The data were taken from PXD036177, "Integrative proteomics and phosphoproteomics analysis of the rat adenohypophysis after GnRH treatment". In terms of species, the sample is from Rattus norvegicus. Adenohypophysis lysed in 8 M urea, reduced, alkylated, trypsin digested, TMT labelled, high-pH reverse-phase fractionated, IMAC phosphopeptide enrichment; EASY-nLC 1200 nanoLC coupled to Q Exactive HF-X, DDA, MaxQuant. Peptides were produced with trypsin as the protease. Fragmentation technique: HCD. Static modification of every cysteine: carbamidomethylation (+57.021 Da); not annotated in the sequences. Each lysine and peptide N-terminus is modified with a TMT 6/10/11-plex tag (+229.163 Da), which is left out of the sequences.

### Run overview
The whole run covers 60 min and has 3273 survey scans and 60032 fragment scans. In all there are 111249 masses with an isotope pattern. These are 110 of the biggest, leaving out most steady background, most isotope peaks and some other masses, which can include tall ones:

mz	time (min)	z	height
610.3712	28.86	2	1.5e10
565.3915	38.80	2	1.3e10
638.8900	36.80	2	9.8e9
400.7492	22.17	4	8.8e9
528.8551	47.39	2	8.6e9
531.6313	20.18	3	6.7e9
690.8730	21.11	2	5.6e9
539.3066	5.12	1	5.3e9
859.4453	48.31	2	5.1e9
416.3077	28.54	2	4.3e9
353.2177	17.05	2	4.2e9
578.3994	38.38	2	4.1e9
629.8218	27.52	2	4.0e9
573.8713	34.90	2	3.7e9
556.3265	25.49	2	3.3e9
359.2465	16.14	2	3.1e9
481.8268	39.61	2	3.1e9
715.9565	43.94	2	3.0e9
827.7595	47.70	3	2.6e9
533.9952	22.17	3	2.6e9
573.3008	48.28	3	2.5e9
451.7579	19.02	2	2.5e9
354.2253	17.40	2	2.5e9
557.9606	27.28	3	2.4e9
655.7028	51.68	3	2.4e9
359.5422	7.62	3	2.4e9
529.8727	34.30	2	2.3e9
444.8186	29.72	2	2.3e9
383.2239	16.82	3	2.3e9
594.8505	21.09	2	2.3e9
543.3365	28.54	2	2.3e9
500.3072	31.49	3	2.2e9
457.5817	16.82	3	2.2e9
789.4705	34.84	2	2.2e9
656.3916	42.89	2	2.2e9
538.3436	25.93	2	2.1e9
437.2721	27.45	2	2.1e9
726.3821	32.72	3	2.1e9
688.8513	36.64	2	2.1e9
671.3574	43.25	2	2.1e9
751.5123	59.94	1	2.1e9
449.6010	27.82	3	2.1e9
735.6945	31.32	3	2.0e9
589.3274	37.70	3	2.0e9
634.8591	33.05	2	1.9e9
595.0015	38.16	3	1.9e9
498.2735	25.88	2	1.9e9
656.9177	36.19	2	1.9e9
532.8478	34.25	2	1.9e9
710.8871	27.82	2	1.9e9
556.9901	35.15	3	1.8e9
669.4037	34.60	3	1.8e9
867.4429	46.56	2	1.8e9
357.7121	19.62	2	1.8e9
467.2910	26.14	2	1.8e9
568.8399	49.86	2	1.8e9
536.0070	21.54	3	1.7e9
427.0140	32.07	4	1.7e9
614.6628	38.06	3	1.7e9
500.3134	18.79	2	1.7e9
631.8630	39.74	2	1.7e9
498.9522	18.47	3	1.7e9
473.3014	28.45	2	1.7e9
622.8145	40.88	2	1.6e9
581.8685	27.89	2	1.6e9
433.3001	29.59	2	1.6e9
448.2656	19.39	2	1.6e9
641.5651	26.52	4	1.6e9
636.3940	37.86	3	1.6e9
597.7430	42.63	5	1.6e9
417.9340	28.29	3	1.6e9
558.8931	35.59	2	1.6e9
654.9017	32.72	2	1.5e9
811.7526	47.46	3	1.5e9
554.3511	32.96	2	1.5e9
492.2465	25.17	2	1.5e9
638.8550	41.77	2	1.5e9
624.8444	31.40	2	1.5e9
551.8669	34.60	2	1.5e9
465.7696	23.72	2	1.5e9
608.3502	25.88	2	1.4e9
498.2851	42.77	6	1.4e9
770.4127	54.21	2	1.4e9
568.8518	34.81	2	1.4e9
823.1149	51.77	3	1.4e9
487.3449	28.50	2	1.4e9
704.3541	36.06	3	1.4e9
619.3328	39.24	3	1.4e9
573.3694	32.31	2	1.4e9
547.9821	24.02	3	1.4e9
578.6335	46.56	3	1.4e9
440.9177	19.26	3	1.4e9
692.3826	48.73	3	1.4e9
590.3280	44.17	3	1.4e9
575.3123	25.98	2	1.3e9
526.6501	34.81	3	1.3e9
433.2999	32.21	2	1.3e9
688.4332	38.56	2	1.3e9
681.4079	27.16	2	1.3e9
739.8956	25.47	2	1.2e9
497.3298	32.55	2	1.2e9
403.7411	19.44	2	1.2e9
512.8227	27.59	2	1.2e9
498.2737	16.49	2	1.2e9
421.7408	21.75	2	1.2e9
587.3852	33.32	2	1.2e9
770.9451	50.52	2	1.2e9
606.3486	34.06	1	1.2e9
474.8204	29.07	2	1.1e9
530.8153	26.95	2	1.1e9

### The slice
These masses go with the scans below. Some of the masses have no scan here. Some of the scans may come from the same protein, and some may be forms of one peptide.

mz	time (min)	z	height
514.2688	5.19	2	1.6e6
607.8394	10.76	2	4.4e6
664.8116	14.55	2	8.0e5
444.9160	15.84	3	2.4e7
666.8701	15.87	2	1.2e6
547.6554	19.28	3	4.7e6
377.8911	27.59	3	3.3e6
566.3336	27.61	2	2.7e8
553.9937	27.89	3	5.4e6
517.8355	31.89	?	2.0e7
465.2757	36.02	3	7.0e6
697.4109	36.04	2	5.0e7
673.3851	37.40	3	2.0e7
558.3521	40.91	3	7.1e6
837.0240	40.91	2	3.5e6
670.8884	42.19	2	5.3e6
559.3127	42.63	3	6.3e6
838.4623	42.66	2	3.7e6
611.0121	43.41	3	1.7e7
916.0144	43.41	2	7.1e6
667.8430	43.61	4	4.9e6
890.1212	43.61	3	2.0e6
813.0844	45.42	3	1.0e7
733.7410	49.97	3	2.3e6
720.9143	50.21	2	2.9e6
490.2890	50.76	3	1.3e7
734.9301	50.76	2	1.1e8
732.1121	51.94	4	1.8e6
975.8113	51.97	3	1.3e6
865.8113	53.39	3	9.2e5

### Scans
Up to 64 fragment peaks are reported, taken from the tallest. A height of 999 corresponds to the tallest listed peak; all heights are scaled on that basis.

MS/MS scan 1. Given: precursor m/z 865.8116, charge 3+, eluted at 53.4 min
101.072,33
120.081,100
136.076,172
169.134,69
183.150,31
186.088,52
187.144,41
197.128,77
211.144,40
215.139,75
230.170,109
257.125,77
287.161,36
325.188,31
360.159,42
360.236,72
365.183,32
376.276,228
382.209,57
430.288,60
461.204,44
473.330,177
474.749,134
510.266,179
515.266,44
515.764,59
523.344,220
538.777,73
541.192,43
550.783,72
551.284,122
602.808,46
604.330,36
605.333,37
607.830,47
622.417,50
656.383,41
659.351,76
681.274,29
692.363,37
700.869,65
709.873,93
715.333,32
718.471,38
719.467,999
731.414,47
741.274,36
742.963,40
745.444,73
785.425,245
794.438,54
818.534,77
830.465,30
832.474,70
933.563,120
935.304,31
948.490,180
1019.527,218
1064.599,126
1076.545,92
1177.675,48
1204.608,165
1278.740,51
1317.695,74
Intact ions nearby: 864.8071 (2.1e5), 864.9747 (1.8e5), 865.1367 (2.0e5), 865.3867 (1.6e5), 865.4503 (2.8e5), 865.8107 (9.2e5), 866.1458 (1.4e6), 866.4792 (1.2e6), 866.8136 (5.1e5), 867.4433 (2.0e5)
Match: VTPEEYAGQITLMDVPVFK, probability 99%
Source protein: Ral GEF with PH domain and SH3 binding motif 2 (Ralgps2, A0A0G2JTI5)
Marked peaks:
imm(Q): 101.072
imm(F): 120.081
imm(Y): 136.076
int(VP-CO): 169.134
int(GQ): 186.088
int(IT-CO): 187.144
int(VP): 197.128
int(IT): 215.139
tag ion: 230.170
int(AGQ): 257.125
int(LMD): 360.159
y4++: 360.236
y1: 376.276
b2: 430.288
int(TLMD): 461.204
y2: 523.344
y3: 622.417
b4: 656.383
y4: 719.467
b5: 785.425
y5: 818.534
y6: 933.563
b6: 948.490
b7: 1019.527
y7: 1064.599
b8: 1076.545
y8: 1177.675
b9: 1204.608
y9: 1278.740
b10: 1317.695

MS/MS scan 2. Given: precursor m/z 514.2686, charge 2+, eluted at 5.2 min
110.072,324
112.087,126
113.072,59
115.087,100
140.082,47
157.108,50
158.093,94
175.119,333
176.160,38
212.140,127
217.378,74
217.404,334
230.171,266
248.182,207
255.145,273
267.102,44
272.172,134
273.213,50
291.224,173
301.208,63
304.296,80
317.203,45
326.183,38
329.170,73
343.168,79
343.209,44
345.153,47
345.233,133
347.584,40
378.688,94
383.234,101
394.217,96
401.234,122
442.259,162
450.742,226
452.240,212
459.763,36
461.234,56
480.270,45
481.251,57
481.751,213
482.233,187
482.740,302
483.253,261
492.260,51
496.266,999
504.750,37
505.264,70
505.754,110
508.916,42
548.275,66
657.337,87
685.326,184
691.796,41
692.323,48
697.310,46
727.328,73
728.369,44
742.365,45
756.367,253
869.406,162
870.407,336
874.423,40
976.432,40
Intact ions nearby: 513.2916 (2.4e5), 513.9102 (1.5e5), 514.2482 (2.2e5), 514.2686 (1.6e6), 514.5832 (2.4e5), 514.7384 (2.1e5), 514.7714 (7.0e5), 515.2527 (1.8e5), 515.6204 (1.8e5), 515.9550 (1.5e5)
Match: ACSHAPR, probability 99%
Source protein: Nidogen-2 (Nid2, B5DFC9)
Marked peaks:
imm(H): 110.072
imm(R-NH3): 112.087
y1-H2O: 157.108
y1-NH3: 158.093
y1: 175.119
tag ion: 230.171
y2-NH3: 255.145
y2: 272.172
a1: 273.213
b1: 301.208
y3-NH3: 326.183
b4++: 343.168
y3: 343.209
b5++: 378.688
b2: 461.234
y4: 480.270
parent-H2O++: 505.264
parent-NH3++: 505.754
b3: 548.275
a4: 657.337
b4: 685.326
y6: 727.328
a5: 728.369
b5: 756.367

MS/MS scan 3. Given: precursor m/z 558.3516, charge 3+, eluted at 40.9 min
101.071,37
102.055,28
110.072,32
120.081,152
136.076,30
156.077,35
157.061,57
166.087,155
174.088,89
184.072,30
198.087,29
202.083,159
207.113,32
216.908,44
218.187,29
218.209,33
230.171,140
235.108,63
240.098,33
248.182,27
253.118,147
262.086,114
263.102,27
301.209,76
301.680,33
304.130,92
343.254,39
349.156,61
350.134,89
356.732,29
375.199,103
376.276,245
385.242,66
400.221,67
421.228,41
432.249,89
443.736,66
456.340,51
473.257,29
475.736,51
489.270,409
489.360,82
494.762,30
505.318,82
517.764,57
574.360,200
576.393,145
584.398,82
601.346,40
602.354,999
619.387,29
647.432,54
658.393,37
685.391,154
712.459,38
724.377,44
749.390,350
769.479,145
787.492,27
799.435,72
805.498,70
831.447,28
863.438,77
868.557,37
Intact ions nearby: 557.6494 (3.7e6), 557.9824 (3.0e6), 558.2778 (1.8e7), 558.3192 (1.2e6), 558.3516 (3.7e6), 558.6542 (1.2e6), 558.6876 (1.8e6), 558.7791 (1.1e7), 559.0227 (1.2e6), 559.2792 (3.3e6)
Match: LLQQGVGTASIK, probability 99%
Source protein: GATA zinc finger domain containing 2A (Gatad2a, A0ABK0LDI1)
Marked peaks:
imm(Q): 101.071
tag ion: 230.171
b1: 343.254
y1: 376.276
b2: 456.340
y2: 489.360
y3: 576.393
b3: 584.398
y4: 647.432
b4: 712.459
b5: 769.479
y6-H2O: 787.492
y6: 805.498
b6: 868.557

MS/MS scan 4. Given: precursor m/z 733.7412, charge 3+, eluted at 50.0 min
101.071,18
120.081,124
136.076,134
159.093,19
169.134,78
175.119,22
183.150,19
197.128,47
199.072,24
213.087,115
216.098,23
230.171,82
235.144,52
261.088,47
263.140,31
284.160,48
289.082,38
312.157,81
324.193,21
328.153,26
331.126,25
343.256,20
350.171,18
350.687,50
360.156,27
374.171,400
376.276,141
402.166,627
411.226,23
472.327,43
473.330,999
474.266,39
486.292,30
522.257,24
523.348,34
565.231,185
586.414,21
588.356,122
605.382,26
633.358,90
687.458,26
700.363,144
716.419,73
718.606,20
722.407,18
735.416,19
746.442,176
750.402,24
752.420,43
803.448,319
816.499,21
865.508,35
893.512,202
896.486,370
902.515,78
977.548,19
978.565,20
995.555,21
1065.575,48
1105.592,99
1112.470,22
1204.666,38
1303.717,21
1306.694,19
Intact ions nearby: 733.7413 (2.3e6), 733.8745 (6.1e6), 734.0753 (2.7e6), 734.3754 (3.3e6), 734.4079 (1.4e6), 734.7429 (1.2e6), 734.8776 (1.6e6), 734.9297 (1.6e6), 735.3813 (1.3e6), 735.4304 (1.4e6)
Match: QQFIFPDVVPVPETPTR, probability 99%
Source protein: Kinase suppressor of ras 2 (Ksr2, M0RBD3)
Marked peaks:
imm(Q): 101.071
imm(F): 120.081
y1: 175.119
tag ion: 230.171
int(PDV): 312.157
int(PET): 328.153
y6++: 350.687
int(FPD): 360.156
int(PDVV): 411.226
y4: 474.266
b2: 486.292
b3: 633.358
y6: 700.363
b4: 746.442
b5: 893.512
y8: 896.486
y9-H2O: 977.548
y9: 995.555
b7: 1105.592
b8: 1204.666
b9: 1303.717
y12: 1306.694

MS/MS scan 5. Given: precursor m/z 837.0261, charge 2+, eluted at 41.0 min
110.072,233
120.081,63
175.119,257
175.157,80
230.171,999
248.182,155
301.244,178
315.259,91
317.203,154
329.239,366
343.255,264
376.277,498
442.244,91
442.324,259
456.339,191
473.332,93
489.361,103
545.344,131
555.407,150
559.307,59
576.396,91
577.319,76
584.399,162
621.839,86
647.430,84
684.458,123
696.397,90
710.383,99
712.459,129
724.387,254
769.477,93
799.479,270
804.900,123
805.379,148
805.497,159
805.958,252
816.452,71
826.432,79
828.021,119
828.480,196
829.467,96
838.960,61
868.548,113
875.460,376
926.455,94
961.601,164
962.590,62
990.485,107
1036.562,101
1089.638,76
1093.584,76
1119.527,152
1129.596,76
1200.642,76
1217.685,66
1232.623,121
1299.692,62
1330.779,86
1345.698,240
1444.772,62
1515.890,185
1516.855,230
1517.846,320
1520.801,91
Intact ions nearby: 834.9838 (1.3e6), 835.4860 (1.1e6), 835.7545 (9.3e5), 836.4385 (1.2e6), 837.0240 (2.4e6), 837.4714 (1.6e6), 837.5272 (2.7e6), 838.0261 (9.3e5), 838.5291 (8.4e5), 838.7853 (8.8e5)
Same neutral mass as scan 3, at another charge and at about the same time. The peaks in common include scan 3's b4, b5, b6, y1, y2, y3, y4 and y6.
Match: LLQQGVGTASIK, probability 99%
Source protein: GATA zinc finger domain containing 2A (Gatad2a, A0ABK0LDI1)
Marked peaks:
tag ion: 230.171
a1: 315.259
b1: 343.255
y1: 376.277
b2: 456.339
y2: 489.361
y3: 576.396
b3: 584.399
y4: 647.430
a4: 684.458
b4: 712.459
b5: 769.477
y6: 805.497
parent-H2O++: 828.021
b6: 868.548
y9: 1089.638
y11: 1330.779
Likely interfering peptide: VLIEDGSGEAVLSR [z=2] - y1 175.119, b2 442.324, y5 545.344, b3 555.407, b5 799.479, y9 875.460, y10 990.485, y11 1119.527, b9 1129.596, y13 1345.698

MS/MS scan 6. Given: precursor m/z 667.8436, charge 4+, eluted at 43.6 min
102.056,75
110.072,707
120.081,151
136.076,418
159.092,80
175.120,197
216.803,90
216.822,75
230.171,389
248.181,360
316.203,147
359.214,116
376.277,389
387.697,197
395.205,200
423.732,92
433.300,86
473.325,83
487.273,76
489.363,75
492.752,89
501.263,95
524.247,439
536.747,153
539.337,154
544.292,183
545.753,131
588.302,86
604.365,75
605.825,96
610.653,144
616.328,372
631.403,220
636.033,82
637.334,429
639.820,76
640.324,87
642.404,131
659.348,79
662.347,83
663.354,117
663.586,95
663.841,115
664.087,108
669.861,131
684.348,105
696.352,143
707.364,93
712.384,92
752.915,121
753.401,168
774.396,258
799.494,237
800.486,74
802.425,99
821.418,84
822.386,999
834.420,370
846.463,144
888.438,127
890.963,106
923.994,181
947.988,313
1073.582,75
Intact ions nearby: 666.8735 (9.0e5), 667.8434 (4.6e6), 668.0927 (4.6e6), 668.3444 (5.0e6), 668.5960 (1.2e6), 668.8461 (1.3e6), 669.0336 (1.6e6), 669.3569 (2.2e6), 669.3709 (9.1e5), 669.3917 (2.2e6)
Match: EQGYDPFKEDLNHLEGYR, probability 99%
Source protein: Nudix hydrolase 15 (Nudt15, A0ABK0M5Z8)
Marked peaks:
imm(E): 102.056
imm(H): 110.072
imm(F): 120.081
imm(Y): 136.076
y1: 175.120
tag ion: 230.171
b1: 359.214
y6++: 387.697
y3: 395.205
b2: 487.273
y8-NH3++: 492.752
y8++: 501.263
y4: 524.247
b3: 544.292
y13+++: 616.328
y5: 637.334
parent-NH3++++: 663.586
parent-NH3++++ isotope: 663.841
parent-NH3++++ 2nd isotope: 664.087
b4: 707.364
b8++: 712.384
y6: 774.396
b5: 822.386
b10++: 834.420
int(PFKED): 846.463
y7: 888.438
b11++: 890.963
y13++: 923.994
b12++: 947.988

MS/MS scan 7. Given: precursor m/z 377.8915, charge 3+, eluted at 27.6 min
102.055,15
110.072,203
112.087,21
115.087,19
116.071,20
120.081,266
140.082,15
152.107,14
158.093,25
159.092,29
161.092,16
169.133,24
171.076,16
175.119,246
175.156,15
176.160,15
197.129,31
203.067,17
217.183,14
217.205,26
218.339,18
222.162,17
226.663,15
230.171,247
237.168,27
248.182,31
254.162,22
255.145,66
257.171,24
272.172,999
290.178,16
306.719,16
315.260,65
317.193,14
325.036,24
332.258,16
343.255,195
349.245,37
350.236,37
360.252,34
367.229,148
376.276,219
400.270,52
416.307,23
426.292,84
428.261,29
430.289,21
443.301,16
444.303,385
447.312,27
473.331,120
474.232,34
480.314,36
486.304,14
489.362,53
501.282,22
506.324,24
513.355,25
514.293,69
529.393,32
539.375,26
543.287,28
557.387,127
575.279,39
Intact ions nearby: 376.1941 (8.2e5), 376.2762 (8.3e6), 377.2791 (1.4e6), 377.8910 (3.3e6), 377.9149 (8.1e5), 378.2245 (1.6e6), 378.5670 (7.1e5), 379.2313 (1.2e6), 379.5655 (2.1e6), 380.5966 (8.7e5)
Match: ITLTSDPR, probability 99%
Source protein: Ubiquitin-fold modifier 1 (Ufm1, Q5BJP3)
Marked peaks:
imm(R-NH3): 112.087
y1-NH3: 158.093
y1: 175.119
int(SD): 203.067
tag ion: 230.171
y2-H2O: 254.162
y2-NH3: 255.145
y2: 272.172
a1: 315.260
b1: 343.255
a2: 416.307
b2-H2O: 426.292
b2: 444.303
y4: 474.232
a3: 529.393
b3-H2O: 539.375
b3: 557.387
y5: 575.279

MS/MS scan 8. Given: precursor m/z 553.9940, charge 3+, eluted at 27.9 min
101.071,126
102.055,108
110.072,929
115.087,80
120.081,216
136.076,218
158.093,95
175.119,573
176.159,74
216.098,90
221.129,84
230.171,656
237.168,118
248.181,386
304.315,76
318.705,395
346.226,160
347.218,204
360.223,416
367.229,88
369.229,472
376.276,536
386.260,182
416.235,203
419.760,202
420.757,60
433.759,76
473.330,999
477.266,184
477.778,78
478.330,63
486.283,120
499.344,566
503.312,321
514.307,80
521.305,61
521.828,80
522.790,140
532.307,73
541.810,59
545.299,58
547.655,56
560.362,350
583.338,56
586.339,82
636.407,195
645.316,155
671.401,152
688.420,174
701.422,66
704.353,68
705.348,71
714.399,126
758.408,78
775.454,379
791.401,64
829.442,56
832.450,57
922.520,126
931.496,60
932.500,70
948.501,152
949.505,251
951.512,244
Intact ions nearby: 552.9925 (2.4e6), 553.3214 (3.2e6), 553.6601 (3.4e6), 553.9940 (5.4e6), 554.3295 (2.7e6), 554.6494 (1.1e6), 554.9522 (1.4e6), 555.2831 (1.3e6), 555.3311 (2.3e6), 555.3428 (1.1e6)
Match: GVLHTFSQSPK picked at isotope +1, probability 99%
Source protein: GATA zinc finger domain containing 2A (Gatad2a, A0ABK0LDI1)
Marked peaks:
imm(Q): 101.071
imm(H): 110.072
imm(F): 120.081
int(SQ): 216.098
tag ion: 230.171
y2++: 237.168
b4++: 318.705
b5-H2O++: 360.223
b5++: 369.229
y1: 376.276
b2: 386.260
b6-H2O++: 433.759
y2: 473.330
b7++: 486.283
b3: 499.344
parent-H2O+++: 547.655
y3: 560.362
b4: 636.407
y4: 688.420
y5: 775.454
y6: 922.520

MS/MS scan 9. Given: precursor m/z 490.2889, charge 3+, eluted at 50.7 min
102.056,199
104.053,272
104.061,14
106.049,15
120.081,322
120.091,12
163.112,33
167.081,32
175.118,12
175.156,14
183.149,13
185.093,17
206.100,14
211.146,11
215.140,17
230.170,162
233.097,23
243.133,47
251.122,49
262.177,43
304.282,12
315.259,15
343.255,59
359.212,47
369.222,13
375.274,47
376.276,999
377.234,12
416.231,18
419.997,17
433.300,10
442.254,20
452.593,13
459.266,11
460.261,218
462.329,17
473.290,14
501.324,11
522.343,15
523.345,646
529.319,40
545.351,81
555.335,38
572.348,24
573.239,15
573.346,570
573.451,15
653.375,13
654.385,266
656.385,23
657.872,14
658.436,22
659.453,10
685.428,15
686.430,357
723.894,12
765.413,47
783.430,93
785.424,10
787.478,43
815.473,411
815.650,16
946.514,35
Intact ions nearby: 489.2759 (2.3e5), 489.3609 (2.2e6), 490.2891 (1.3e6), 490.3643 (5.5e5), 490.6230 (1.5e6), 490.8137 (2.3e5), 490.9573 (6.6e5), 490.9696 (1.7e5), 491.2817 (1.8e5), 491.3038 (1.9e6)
Match: ETLLEMFK, probability 99%
Source protein: Threonine--tRNA ligase 1, cytoplasmic (Tars1, Q5XHY5)
Marked peaks:
imm(E): 102.056
imm(M): 104.053
imm(F): 120.081
int(TL): 215.140
tag ion: 230.170
int(LE): 243.133
y2++: 262.177
b1: 359.212
y1: 376.276
b2-H2O: 442.254
b2: 460.261
y2: 523.345
a3: 545.351
b3-H2O: 555.335
b3: 573.346
y3: 654.385
a4: 658.436
b4: 686.430
y4-H2O: 765.413
y4: 783.430
a5: 787.478
b5: 815.473
b6: 946.514

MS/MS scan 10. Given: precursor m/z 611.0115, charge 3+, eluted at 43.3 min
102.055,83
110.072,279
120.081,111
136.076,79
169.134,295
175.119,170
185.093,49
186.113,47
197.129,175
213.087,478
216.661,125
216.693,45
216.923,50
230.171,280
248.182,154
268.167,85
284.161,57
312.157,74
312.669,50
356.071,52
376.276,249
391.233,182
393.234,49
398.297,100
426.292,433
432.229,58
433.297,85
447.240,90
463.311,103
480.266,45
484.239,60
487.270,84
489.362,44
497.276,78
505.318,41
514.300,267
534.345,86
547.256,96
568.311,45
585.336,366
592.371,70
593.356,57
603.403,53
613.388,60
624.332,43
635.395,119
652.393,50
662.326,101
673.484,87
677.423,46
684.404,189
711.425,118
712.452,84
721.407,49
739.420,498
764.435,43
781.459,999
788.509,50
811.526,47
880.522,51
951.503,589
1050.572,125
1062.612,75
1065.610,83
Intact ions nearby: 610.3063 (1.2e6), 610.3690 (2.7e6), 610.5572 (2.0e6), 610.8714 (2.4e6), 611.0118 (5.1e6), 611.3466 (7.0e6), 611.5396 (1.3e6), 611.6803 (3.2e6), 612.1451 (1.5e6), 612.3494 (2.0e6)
Match: PVPSEPDVPVAPLER, probability 99%
Source protein: Nidogen-2 (Nid2, B5DFC9)
Marked peaks:
imm(E): 102.055
int(VP-CO): 169.134
y1: 175.119
int(PS): 185.093
int(VP): 197.129
int(PD): 213.087
tag ion: 230.171
int(PVA): 268.167
int(VPS): 284.161
int(PDV): 312.157
y7++: 391.233
a2: 398.297
b2: 426.292
y4-NH3: 497.276
y4: 514.300
y5-NH3: 568.311
y5: 585.336
b4-H2O: 592.371
y6: 684.404
a5: 711.425
b5-H2O: 721.407
b5: 739.420
y7-NH3: 764.435
y7: 781.459
y8: 880.522
b7: 951.503
b8: 1050.572

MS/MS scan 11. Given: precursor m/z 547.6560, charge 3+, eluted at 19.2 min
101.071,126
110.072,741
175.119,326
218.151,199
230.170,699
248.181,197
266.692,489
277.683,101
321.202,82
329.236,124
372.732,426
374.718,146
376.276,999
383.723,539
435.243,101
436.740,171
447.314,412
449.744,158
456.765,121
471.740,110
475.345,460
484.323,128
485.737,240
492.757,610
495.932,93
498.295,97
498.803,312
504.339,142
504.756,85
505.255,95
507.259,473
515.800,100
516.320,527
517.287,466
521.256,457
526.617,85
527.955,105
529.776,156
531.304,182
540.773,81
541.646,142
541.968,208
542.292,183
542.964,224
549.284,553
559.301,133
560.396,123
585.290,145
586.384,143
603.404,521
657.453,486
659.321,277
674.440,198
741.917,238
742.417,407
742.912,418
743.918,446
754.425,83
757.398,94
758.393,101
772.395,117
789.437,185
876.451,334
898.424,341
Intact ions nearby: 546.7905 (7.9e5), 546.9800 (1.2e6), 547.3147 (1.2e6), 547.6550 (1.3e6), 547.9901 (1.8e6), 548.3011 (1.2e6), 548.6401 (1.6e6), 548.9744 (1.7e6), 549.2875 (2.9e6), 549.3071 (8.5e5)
Match: GTGGGPGRDPIAK, probability 99%
Source protein: A-kinase anchoring protein 17A (Akap17a, F1MAF2)
Marked peaks:
tag ion: 230.170
y1: 376.276
b8++: 435.243
y2: 447.314
b9++: 492.757
parent-H2O+++: 541.646
b5: 559.301
y3: 560.396
y4: 657.453

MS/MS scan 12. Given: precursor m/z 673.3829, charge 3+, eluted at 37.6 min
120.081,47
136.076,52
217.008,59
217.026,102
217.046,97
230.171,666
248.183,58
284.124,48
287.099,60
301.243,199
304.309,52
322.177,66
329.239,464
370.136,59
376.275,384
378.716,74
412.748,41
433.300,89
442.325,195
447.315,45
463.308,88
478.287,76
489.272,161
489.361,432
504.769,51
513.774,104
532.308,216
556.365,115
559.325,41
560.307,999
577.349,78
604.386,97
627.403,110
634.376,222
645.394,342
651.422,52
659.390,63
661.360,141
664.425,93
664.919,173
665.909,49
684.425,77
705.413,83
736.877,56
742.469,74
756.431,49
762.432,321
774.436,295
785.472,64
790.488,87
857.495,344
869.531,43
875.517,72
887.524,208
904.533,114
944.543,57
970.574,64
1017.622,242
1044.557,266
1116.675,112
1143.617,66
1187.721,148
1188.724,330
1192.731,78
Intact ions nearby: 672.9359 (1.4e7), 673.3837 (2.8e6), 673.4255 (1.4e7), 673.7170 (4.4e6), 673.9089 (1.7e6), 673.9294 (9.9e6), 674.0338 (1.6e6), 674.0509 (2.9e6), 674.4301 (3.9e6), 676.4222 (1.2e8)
Match: LVGGAGTGSDVLGAGNSK, probability 98%
Source protein: A-kinase anchoring protein 17A (Akap17a, F1MAF2)
Marked peaks:
tag ion: 230.171
y1: 376.275
b2: 442.325
y2: 463.308
b4: 556.365
y3: 577.349
b5: 627.403
y4: 634.376
b6: 684.425
y5: 705.413
y6: 762.432
b7: 785.472
y7-H2O: 857.495
y7: 875.517
b10: 1044.557
b11: 1143.617
Likely interfering peptide: VINSVDIK [z=2] - y2 489.361, y3 604.386, b5 742.469, y5 790.488, y6 904.533, b7 970.574, y7 1017.622

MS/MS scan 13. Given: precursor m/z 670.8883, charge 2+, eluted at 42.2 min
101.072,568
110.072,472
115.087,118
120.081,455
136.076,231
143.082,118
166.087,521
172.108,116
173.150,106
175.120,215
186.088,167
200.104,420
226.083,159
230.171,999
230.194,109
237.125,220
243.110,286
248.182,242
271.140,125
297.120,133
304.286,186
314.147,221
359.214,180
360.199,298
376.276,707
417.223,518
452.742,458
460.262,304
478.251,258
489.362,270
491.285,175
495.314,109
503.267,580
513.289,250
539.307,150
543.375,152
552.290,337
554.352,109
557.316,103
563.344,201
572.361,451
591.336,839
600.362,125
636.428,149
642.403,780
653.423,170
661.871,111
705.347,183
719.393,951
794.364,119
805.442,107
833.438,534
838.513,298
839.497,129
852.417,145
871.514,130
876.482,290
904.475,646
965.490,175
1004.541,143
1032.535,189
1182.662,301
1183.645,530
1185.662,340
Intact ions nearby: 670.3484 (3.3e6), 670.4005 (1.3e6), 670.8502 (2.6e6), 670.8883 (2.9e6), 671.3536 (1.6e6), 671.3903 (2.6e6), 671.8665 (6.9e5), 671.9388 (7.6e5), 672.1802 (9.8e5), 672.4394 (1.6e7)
Match: GTDMAFLK, probability 98%
Source protein: Methyltransferase-like protein 5 (Mettl5, A0A8I6AKX6)
Marked peaks:
imm(F): 120.081
tag ion: 230.171
y1: 376.276
y2: 489.362
b3: 503.267
y3: 636.428
parent-H2O++: 661.871
b5: 705.347
y5: 838.513
b6: 852.417
b7: 965.490

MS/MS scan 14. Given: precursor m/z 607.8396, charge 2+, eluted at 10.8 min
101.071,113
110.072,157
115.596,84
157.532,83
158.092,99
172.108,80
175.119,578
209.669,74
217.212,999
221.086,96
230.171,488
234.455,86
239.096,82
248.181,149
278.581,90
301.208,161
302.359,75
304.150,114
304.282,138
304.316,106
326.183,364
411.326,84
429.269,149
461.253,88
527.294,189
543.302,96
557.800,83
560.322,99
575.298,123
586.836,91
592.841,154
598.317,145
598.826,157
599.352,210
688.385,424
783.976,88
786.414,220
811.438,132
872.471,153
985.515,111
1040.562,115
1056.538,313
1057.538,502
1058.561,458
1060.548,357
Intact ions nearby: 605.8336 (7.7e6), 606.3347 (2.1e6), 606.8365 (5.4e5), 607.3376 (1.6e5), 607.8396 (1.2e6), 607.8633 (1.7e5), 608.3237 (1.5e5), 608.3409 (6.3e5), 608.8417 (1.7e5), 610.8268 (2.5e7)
Match: SSGVQPSPAR, probability 80%
Source protein: Disabled homolog 2-interacting protein (Dab2ip, Q6P730), if the peptide is right
Marked peaks:
imm(Q): 101.071
y1-NH3: 158.092
y1: 175.119
tag ion: 230.171
y3-NH3: 326.183
b3: 461.253
y5: 527.294
b4: 560.322
parent-H2O++: 598.826
b5: 688.385
y8: 811.438
b7: 872.471
b9: 1040.562

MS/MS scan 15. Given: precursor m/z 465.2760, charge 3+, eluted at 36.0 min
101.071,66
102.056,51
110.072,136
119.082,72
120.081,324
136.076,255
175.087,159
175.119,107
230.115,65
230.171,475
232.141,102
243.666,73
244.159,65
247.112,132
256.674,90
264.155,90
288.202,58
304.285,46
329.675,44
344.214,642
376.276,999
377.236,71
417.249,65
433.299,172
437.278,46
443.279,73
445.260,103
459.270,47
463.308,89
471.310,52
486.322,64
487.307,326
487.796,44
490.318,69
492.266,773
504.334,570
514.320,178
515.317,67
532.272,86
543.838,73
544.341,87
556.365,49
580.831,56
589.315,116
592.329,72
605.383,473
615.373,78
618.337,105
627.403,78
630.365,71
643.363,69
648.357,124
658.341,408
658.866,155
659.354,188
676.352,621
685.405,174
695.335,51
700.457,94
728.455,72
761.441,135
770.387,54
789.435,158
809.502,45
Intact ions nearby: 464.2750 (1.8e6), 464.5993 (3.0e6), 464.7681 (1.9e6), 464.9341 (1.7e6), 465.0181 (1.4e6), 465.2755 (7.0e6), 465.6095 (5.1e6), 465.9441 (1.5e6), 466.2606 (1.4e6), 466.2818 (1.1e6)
Match: FDPSLTQK, probability 99%
Source protein: Serpin family F member 2 (Serpinf2, A0A8I6AQI7)
Marked peaks:
imm(Q): 101.071
imm(F): 120.081
int(TQ): 230.115
tag ion: 230.171
y2-NH3++: 244.159
y1: 376.276
b1: 377.236
parent-H2O+++: 459.270
y2-H2O: 486.322
y2-NH3: 487.307
b2: 492.266
y2: 504.334
b3: 589.315
y3: 605.383
a4: 648.357
b4-H2O: 658.341
b4: 676.352
y4-H2O: 700.457
a5: 761.441
b5: 789.435

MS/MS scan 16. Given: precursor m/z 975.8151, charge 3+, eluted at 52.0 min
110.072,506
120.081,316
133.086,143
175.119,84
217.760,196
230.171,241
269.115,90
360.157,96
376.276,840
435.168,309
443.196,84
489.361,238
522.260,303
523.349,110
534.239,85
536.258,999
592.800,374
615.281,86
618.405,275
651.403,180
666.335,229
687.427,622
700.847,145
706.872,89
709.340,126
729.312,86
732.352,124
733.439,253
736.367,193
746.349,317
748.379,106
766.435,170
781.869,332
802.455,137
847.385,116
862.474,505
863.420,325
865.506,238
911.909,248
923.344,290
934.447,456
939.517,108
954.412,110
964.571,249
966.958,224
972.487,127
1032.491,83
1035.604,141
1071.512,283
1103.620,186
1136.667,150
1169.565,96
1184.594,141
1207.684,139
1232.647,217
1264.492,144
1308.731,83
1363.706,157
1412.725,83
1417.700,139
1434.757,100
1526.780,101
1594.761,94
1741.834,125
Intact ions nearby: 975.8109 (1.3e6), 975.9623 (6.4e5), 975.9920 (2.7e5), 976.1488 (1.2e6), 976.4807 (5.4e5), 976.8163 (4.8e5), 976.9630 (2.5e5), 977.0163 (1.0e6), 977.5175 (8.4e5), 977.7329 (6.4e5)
Match: FQQDDAHIFCAMEQIEDEIK, probability 99%
Source protein: Threonine--tRNA ligase 1, cytoplasmic (Tars1, Q5XHY5)
Marked peaks:
imm(H): 110.072
imm(F): 120.081
tag ion: 230.171
y1: 376.276
y2: 489.361
b7++: 536.258
b8++: 592.800
y3: 618.405
b9++: 666.335
y4: 733.439
b10++: 746.349
b4: 748.379
b11++: 781.869
b12++: 847.385
y5: 862.474
b5: 863.420
b13++: 911.909
b6: 934.447
b15++: 1032.491
b7: 1071.512
y7: 1103.620
b8: 1184.594
y8: 1232.647
y9: 1363.706
y10-NH3: 1417.700
y10: 1434.757
y11: 1594.761
y12: 1741.834

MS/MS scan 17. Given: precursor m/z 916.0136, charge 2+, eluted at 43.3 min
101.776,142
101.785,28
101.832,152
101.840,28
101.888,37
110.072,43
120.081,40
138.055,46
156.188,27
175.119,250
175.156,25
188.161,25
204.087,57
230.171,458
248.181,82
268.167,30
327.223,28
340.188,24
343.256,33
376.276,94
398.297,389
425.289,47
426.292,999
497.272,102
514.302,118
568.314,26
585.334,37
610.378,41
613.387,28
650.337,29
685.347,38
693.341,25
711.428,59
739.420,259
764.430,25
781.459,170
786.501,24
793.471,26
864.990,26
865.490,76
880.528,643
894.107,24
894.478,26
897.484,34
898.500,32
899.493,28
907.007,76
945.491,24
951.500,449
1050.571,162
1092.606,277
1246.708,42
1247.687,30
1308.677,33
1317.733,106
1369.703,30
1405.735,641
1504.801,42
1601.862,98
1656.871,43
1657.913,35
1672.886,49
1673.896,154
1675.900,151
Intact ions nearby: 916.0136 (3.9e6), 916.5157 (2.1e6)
Same neutral mass as scan 10, in a different charge state and at about the same time. The peaks in common include that scan's b5, b7, b8, y1, y4, y5, y7 and y8.
Match: PVPSEPDVPVAPLER, probability 99%
Source protein: Nidogen-2 (Nid2, B5DFC9)
Marked peaks:
y1: 175.119
tag ion: 230.171
int(PVA): 268.167
b1: 327.223
int(PLE): 340.188
a2: 398.297
b2: 426.292
y4-NH3: 497.272
y4: 514.302
y5-NH3: 568.314
y5: 585.334
b4: 610.378
a5: 711.428
b5: 739.420
y7-NH3: 764.430
y7: 781.459
y8: 880.528
parent-H2O++: 907.007
b7: 951.500
b8: 1050.571
y10: 1092.606
y12: 1308.677
b11: 1317.733
y13: 1405.735
y14: 1504.801

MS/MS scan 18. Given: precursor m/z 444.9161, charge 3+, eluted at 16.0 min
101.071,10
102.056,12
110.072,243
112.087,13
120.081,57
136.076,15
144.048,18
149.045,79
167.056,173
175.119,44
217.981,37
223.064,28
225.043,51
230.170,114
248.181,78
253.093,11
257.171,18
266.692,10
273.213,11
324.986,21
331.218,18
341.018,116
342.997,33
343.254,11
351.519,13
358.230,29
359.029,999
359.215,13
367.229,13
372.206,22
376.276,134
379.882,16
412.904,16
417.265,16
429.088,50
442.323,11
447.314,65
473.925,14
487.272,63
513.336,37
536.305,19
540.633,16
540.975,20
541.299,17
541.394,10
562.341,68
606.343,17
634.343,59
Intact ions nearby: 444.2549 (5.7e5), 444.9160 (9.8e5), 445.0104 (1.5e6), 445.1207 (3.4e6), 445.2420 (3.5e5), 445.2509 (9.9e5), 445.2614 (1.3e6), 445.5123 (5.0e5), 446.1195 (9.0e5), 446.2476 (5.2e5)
Match: QEFHDAK, probability 99%
Source protein: Threonine--tRNA ligase 1, cytoplasmic (Tars1, Q5XHY5)
Marked peaks:
imm(Q): 101.071
imm(E): 102.056
imm(H): 110.072
imm(F): 120.081
tag ion: 230.170
b1: 358.230
y1: 376.276
y2: 447.314
b2: 487.272
y3: 562.341
a3: 606.343
b3: 634.343

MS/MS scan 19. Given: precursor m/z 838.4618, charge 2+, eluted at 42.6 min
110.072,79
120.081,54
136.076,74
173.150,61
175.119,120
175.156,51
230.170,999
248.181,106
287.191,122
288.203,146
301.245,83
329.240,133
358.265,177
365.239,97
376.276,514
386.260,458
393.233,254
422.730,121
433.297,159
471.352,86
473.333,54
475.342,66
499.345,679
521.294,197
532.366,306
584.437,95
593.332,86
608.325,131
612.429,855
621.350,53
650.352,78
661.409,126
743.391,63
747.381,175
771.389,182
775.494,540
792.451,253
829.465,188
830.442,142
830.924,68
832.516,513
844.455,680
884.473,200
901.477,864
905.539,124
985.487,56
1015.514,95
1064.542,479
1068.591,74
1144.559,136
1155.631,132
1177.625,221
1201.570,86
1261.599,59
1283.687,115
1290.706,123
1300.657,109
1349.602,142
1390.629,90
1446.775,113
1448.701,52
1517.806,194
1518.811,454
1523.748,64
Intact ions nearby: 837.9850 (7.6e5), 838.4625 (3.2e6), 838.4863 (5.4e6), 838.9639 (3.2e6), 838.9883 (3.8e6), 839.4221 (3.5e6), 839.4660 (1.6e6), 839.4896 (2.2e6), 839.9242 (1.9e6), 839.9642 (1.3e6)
Match: YQSYIMEGVK, probability 99%
Source protein: E3 ubiquitin-protein ligase RNF114 (Rnf114, Q6J2U6)
Marked peaks:
imm(Y): 136.076
tag ion: 230.170
y1-H2O: 358.265
a1: 365.239
y1: 376.276
b1: 393.233
y2: 475.342
b2: 521.294
y3: 532.366
b3: 608.325
y4: 661.409
a4: 743.391
b4: 771.389
y5: 792.451
b5: 884.473
y6: 905.539
b6: 1015.514
y7: 1068.591
b7: 1144.559
y8: 1155.631
b8: 1201.570
y9: 1283.687
b9: 1300.657
Likely interfering peptide: GVLLYGPPGCGK [z=2] - b2 386.260, y2 433.297, b3 499.345, y3 593.332, b4 612.429, y4 650.352, b5 775.494, b6 832.516, y6 844.455, y7 901.477, y8 1064.542, y9 1177.625, y10 1290.706

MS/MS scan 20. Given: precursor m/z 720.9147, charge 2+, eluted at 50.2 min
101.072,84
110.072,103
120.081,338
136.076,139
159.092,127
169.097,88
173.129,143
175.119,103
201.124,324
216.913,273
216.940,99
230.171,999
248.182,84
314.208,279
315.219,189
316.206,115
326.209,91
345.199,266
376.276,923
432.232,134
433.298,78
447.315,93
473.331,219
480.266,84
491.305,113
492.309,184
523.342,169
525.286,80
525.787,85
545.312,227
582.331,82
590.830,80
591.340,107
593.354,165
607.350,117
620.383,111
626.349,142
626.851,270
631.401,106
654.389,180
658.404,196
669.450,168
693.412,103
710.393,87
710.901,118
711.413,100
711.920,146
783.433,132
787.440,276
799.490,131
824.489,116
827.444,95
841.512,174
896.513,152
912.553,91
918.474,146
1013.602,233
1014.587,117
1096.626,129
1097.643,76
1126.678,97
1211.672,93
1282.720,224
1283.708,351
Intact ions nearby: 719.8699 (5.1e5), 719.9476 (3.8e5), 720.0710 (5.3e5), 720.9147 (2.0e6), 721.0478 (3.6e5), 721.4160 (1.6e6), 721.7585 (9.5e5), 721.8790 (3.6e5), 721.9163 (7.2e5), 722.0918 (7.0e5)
Match: DSLLEMFK, probability 99%
Source protein: a variant or close relative of Threonine--tRNA ligase 1, cytoplasmic (Tars1, Q5XHY5)
Marked peaks:
imm(F): 120.081
tag ion: 230.171
int(SLL): 314.208
b1: 345.199
y1: 376.276
b2: 432.232
y2: 523.342
b3: 545.312
y3: 654.389
b4: 658.404
parent-H2O++: 711.920
y4: 783.433
b5: 787.440
y5: 896.513
b6: 918.474
y7: 1096.626

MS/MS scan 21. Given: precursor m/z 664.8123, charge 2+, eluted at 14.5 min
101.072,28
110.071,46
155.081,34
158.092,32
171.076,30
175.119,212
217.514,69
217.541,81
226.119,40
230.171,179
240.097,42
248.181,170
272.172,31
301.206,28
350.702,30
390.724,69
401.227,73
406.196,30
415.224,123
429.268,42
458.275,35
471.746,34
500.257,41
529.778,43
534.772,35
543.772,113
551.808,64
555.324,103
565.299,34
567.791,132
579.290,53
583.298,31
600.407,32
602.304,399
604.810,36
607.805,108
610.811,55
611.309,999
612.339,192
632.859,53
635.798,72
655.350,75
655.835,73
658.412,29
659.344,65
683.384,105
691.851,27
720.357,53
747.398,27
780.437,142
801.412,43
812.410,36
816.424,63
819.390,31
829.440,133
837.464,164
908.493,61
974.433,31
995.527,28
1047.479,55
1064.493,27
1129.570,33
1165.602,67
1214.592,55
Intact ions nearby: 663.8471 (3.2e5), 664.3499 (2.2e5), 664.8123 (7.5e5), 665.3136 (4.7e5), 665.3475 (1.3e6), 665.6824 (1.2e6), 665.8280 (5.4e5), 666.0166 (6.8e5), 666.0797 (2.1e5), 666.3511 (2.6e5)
Match: no reliable match

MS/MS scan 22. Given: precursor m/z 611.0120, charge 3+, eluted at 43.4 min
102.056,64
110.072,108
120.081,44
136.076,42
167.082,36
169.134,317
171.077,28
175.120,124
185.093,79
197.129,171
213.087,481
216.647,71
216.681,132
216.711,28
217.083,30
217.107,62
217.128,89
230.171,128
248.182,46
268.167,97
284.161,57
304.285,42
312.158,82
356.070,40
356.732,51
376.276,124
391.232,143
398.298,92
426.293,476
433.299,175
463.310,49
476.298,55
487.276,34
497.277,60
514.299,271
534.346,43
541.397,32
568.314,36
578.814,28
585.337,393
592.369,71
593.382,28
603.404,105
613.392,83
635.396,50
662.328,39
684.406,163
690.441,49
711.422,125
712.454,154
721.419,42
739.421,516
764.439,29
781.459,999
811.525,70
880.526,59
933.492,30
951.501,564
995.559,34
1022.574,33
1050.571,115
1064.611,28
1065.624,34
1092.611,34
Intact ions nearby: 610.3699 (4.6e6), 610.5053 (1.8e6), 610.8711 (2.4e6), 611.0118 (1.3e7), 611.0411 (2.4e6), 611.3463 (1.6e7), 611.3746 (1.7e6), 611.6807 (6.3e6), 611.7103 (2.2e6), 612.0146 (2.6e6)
Same precursor as scan 10 and at about the same time. Shared peaks include that scan's b8, y1, y4, y5, y6, y7, y7++ and y8.
Match: PVPSEPDVPVAPLER, probability 99%
Source protein: Nidogen-2 (Nid2, B5DFC9)
Marked peaks:
imm(E): 102.056
int(PS-H2O): 167.082
int(VP-CO): 169.134
y1: 175.120
int(PS): 185.093
int(VP): 197.129
int(PD): 213.087
int(SE): 217.083
tag ion: 230.171
int(PVA): 268.167
int(VPS): 284.161
int(PDV): 312.158
y7++: 391.232
a2: 398.298
b2: 426.293
y4-NH3: 497.277
y4: 514.299
y5-NH3: 568.314
y5: 585.337
b4-H2O: 592.369
y6: 684.406
a5: 711.422
b5: 739.421
y7-NH3: 764.439
y7: 781.459
y8: 880.526
b7-H2O: 933.492
b7: 951.501
y9: 995.559
a8: 1022.574
b8: 1050.571
y10: 1092.611

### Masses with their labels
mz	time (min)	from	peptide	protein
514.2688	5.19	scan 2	ACSHAPR	Nid2
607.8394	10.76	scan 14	SSGVQPSPAR (uncertain)	Dab2ip, if the peptide is right
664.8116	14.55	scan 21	unknown	-
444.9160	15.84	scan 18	QEFHDAK	Tars1
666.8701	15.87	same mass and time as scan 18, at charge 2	QEFHDAK	Tars1
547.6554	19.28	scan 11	GTGGGPGRDPIAK	Akap17a
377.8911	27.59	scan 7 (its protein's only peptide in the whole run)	ITLTSDPR	Ufm1 (rests on one peptide)
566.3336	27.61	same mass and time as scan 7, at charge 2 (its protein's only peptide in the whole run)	ITLTSDPR	Ufm1 (rests on one peptide)
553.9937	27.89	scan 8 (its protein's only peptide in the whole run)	GVLHTFSQSPK picked at isotope +1	Gatad2a (rests on one peptide)
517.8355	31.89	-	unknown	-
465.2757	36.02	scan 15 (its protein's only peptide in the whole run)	FDPSLTQK	Serpinf2 (rests on one peptide)
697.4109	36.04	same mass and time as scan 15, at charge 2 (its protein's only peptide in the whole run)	FDPSLTQK	Serpinf2 (rests on one peptide)
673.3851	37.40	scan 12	LVGGAGTGSDVLGAGNSK	Akap17a
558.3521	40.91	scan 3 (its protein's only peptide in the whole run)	LLQQGVGTASIK	Gatad2a (rests on one peptide)
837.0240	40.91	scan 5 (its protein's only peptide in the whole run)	LLQQGVGTASIK	Gatad2a (rests on one peptide)
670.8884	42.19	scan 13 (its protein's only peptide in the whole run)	GTDMAFLK	Mettl5 (rests on one peptide)
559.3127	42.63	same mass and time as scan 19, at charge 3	YQSYIMEGVK	Rnf114
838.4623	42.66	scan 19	YQSYIMEGVK	Rnf114
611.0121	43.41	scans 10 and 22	PVPSEPDVPVAPLER	Nid2
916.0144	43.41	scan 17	PVPSEPDVPVAPLER	Nid2
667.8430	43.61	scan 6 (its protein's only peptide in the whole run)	EQGYDPFKEDLNHLEGYR	Nudt15 (rests on one peptide)
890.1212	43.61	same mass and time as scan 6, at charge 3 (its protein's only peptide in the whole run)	EQGYDPFKEDLNHLEGYR	Nudt15 (rests on one peptide)
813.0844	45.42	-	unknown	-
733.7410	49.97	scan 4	QQFIFPDVVPVPETPTR	Ksr2
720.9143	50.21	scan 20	DSLLEMFK	a variant or close relative of Tars1
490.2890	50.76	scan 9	ETLLEMFK	Tars1
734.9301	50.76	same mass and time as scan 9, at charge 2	ETLLEMFK	Tars1
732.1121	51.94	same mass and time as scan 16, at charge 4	FQQDDAHIFCAMEQIEDEIK	Tars1
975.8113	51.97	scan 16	FQQDDAHIFCAMEQIEDEIK	Tars1
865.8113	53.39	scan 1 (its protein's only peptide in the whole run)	VTPEEYAGQITLMDVPVFK	Ralgps2 (rests on one peptide)

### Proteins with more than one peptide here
- Scans 2, 10, 17 and 22: 2 peptides of Nidogen-2 (Nid2, B5DFC9). These scans cover residues 445-459 and 724-730 of its 1396 residues.
- Scans 3, 5 and 8: 2 peptides of GATA zinc finger domain containing 2A (Gatad2a, A0ABK0LDI1). These scans cover residues 477-488 and 540-550 of its 632 residues.
- Scans 9, 16, 18 and 20: 4 peptides of Threonine--tRNA ligase 1, cytoplasmic (Tars1, Q5XHY5) or of its close relatives.
- Scans 11 and 12: 2 peptides of A-kinase anchoring protein 17A (Akap17a, F1MAF2). These scans cover residues 477-494 and 586-598 of its 712 residues.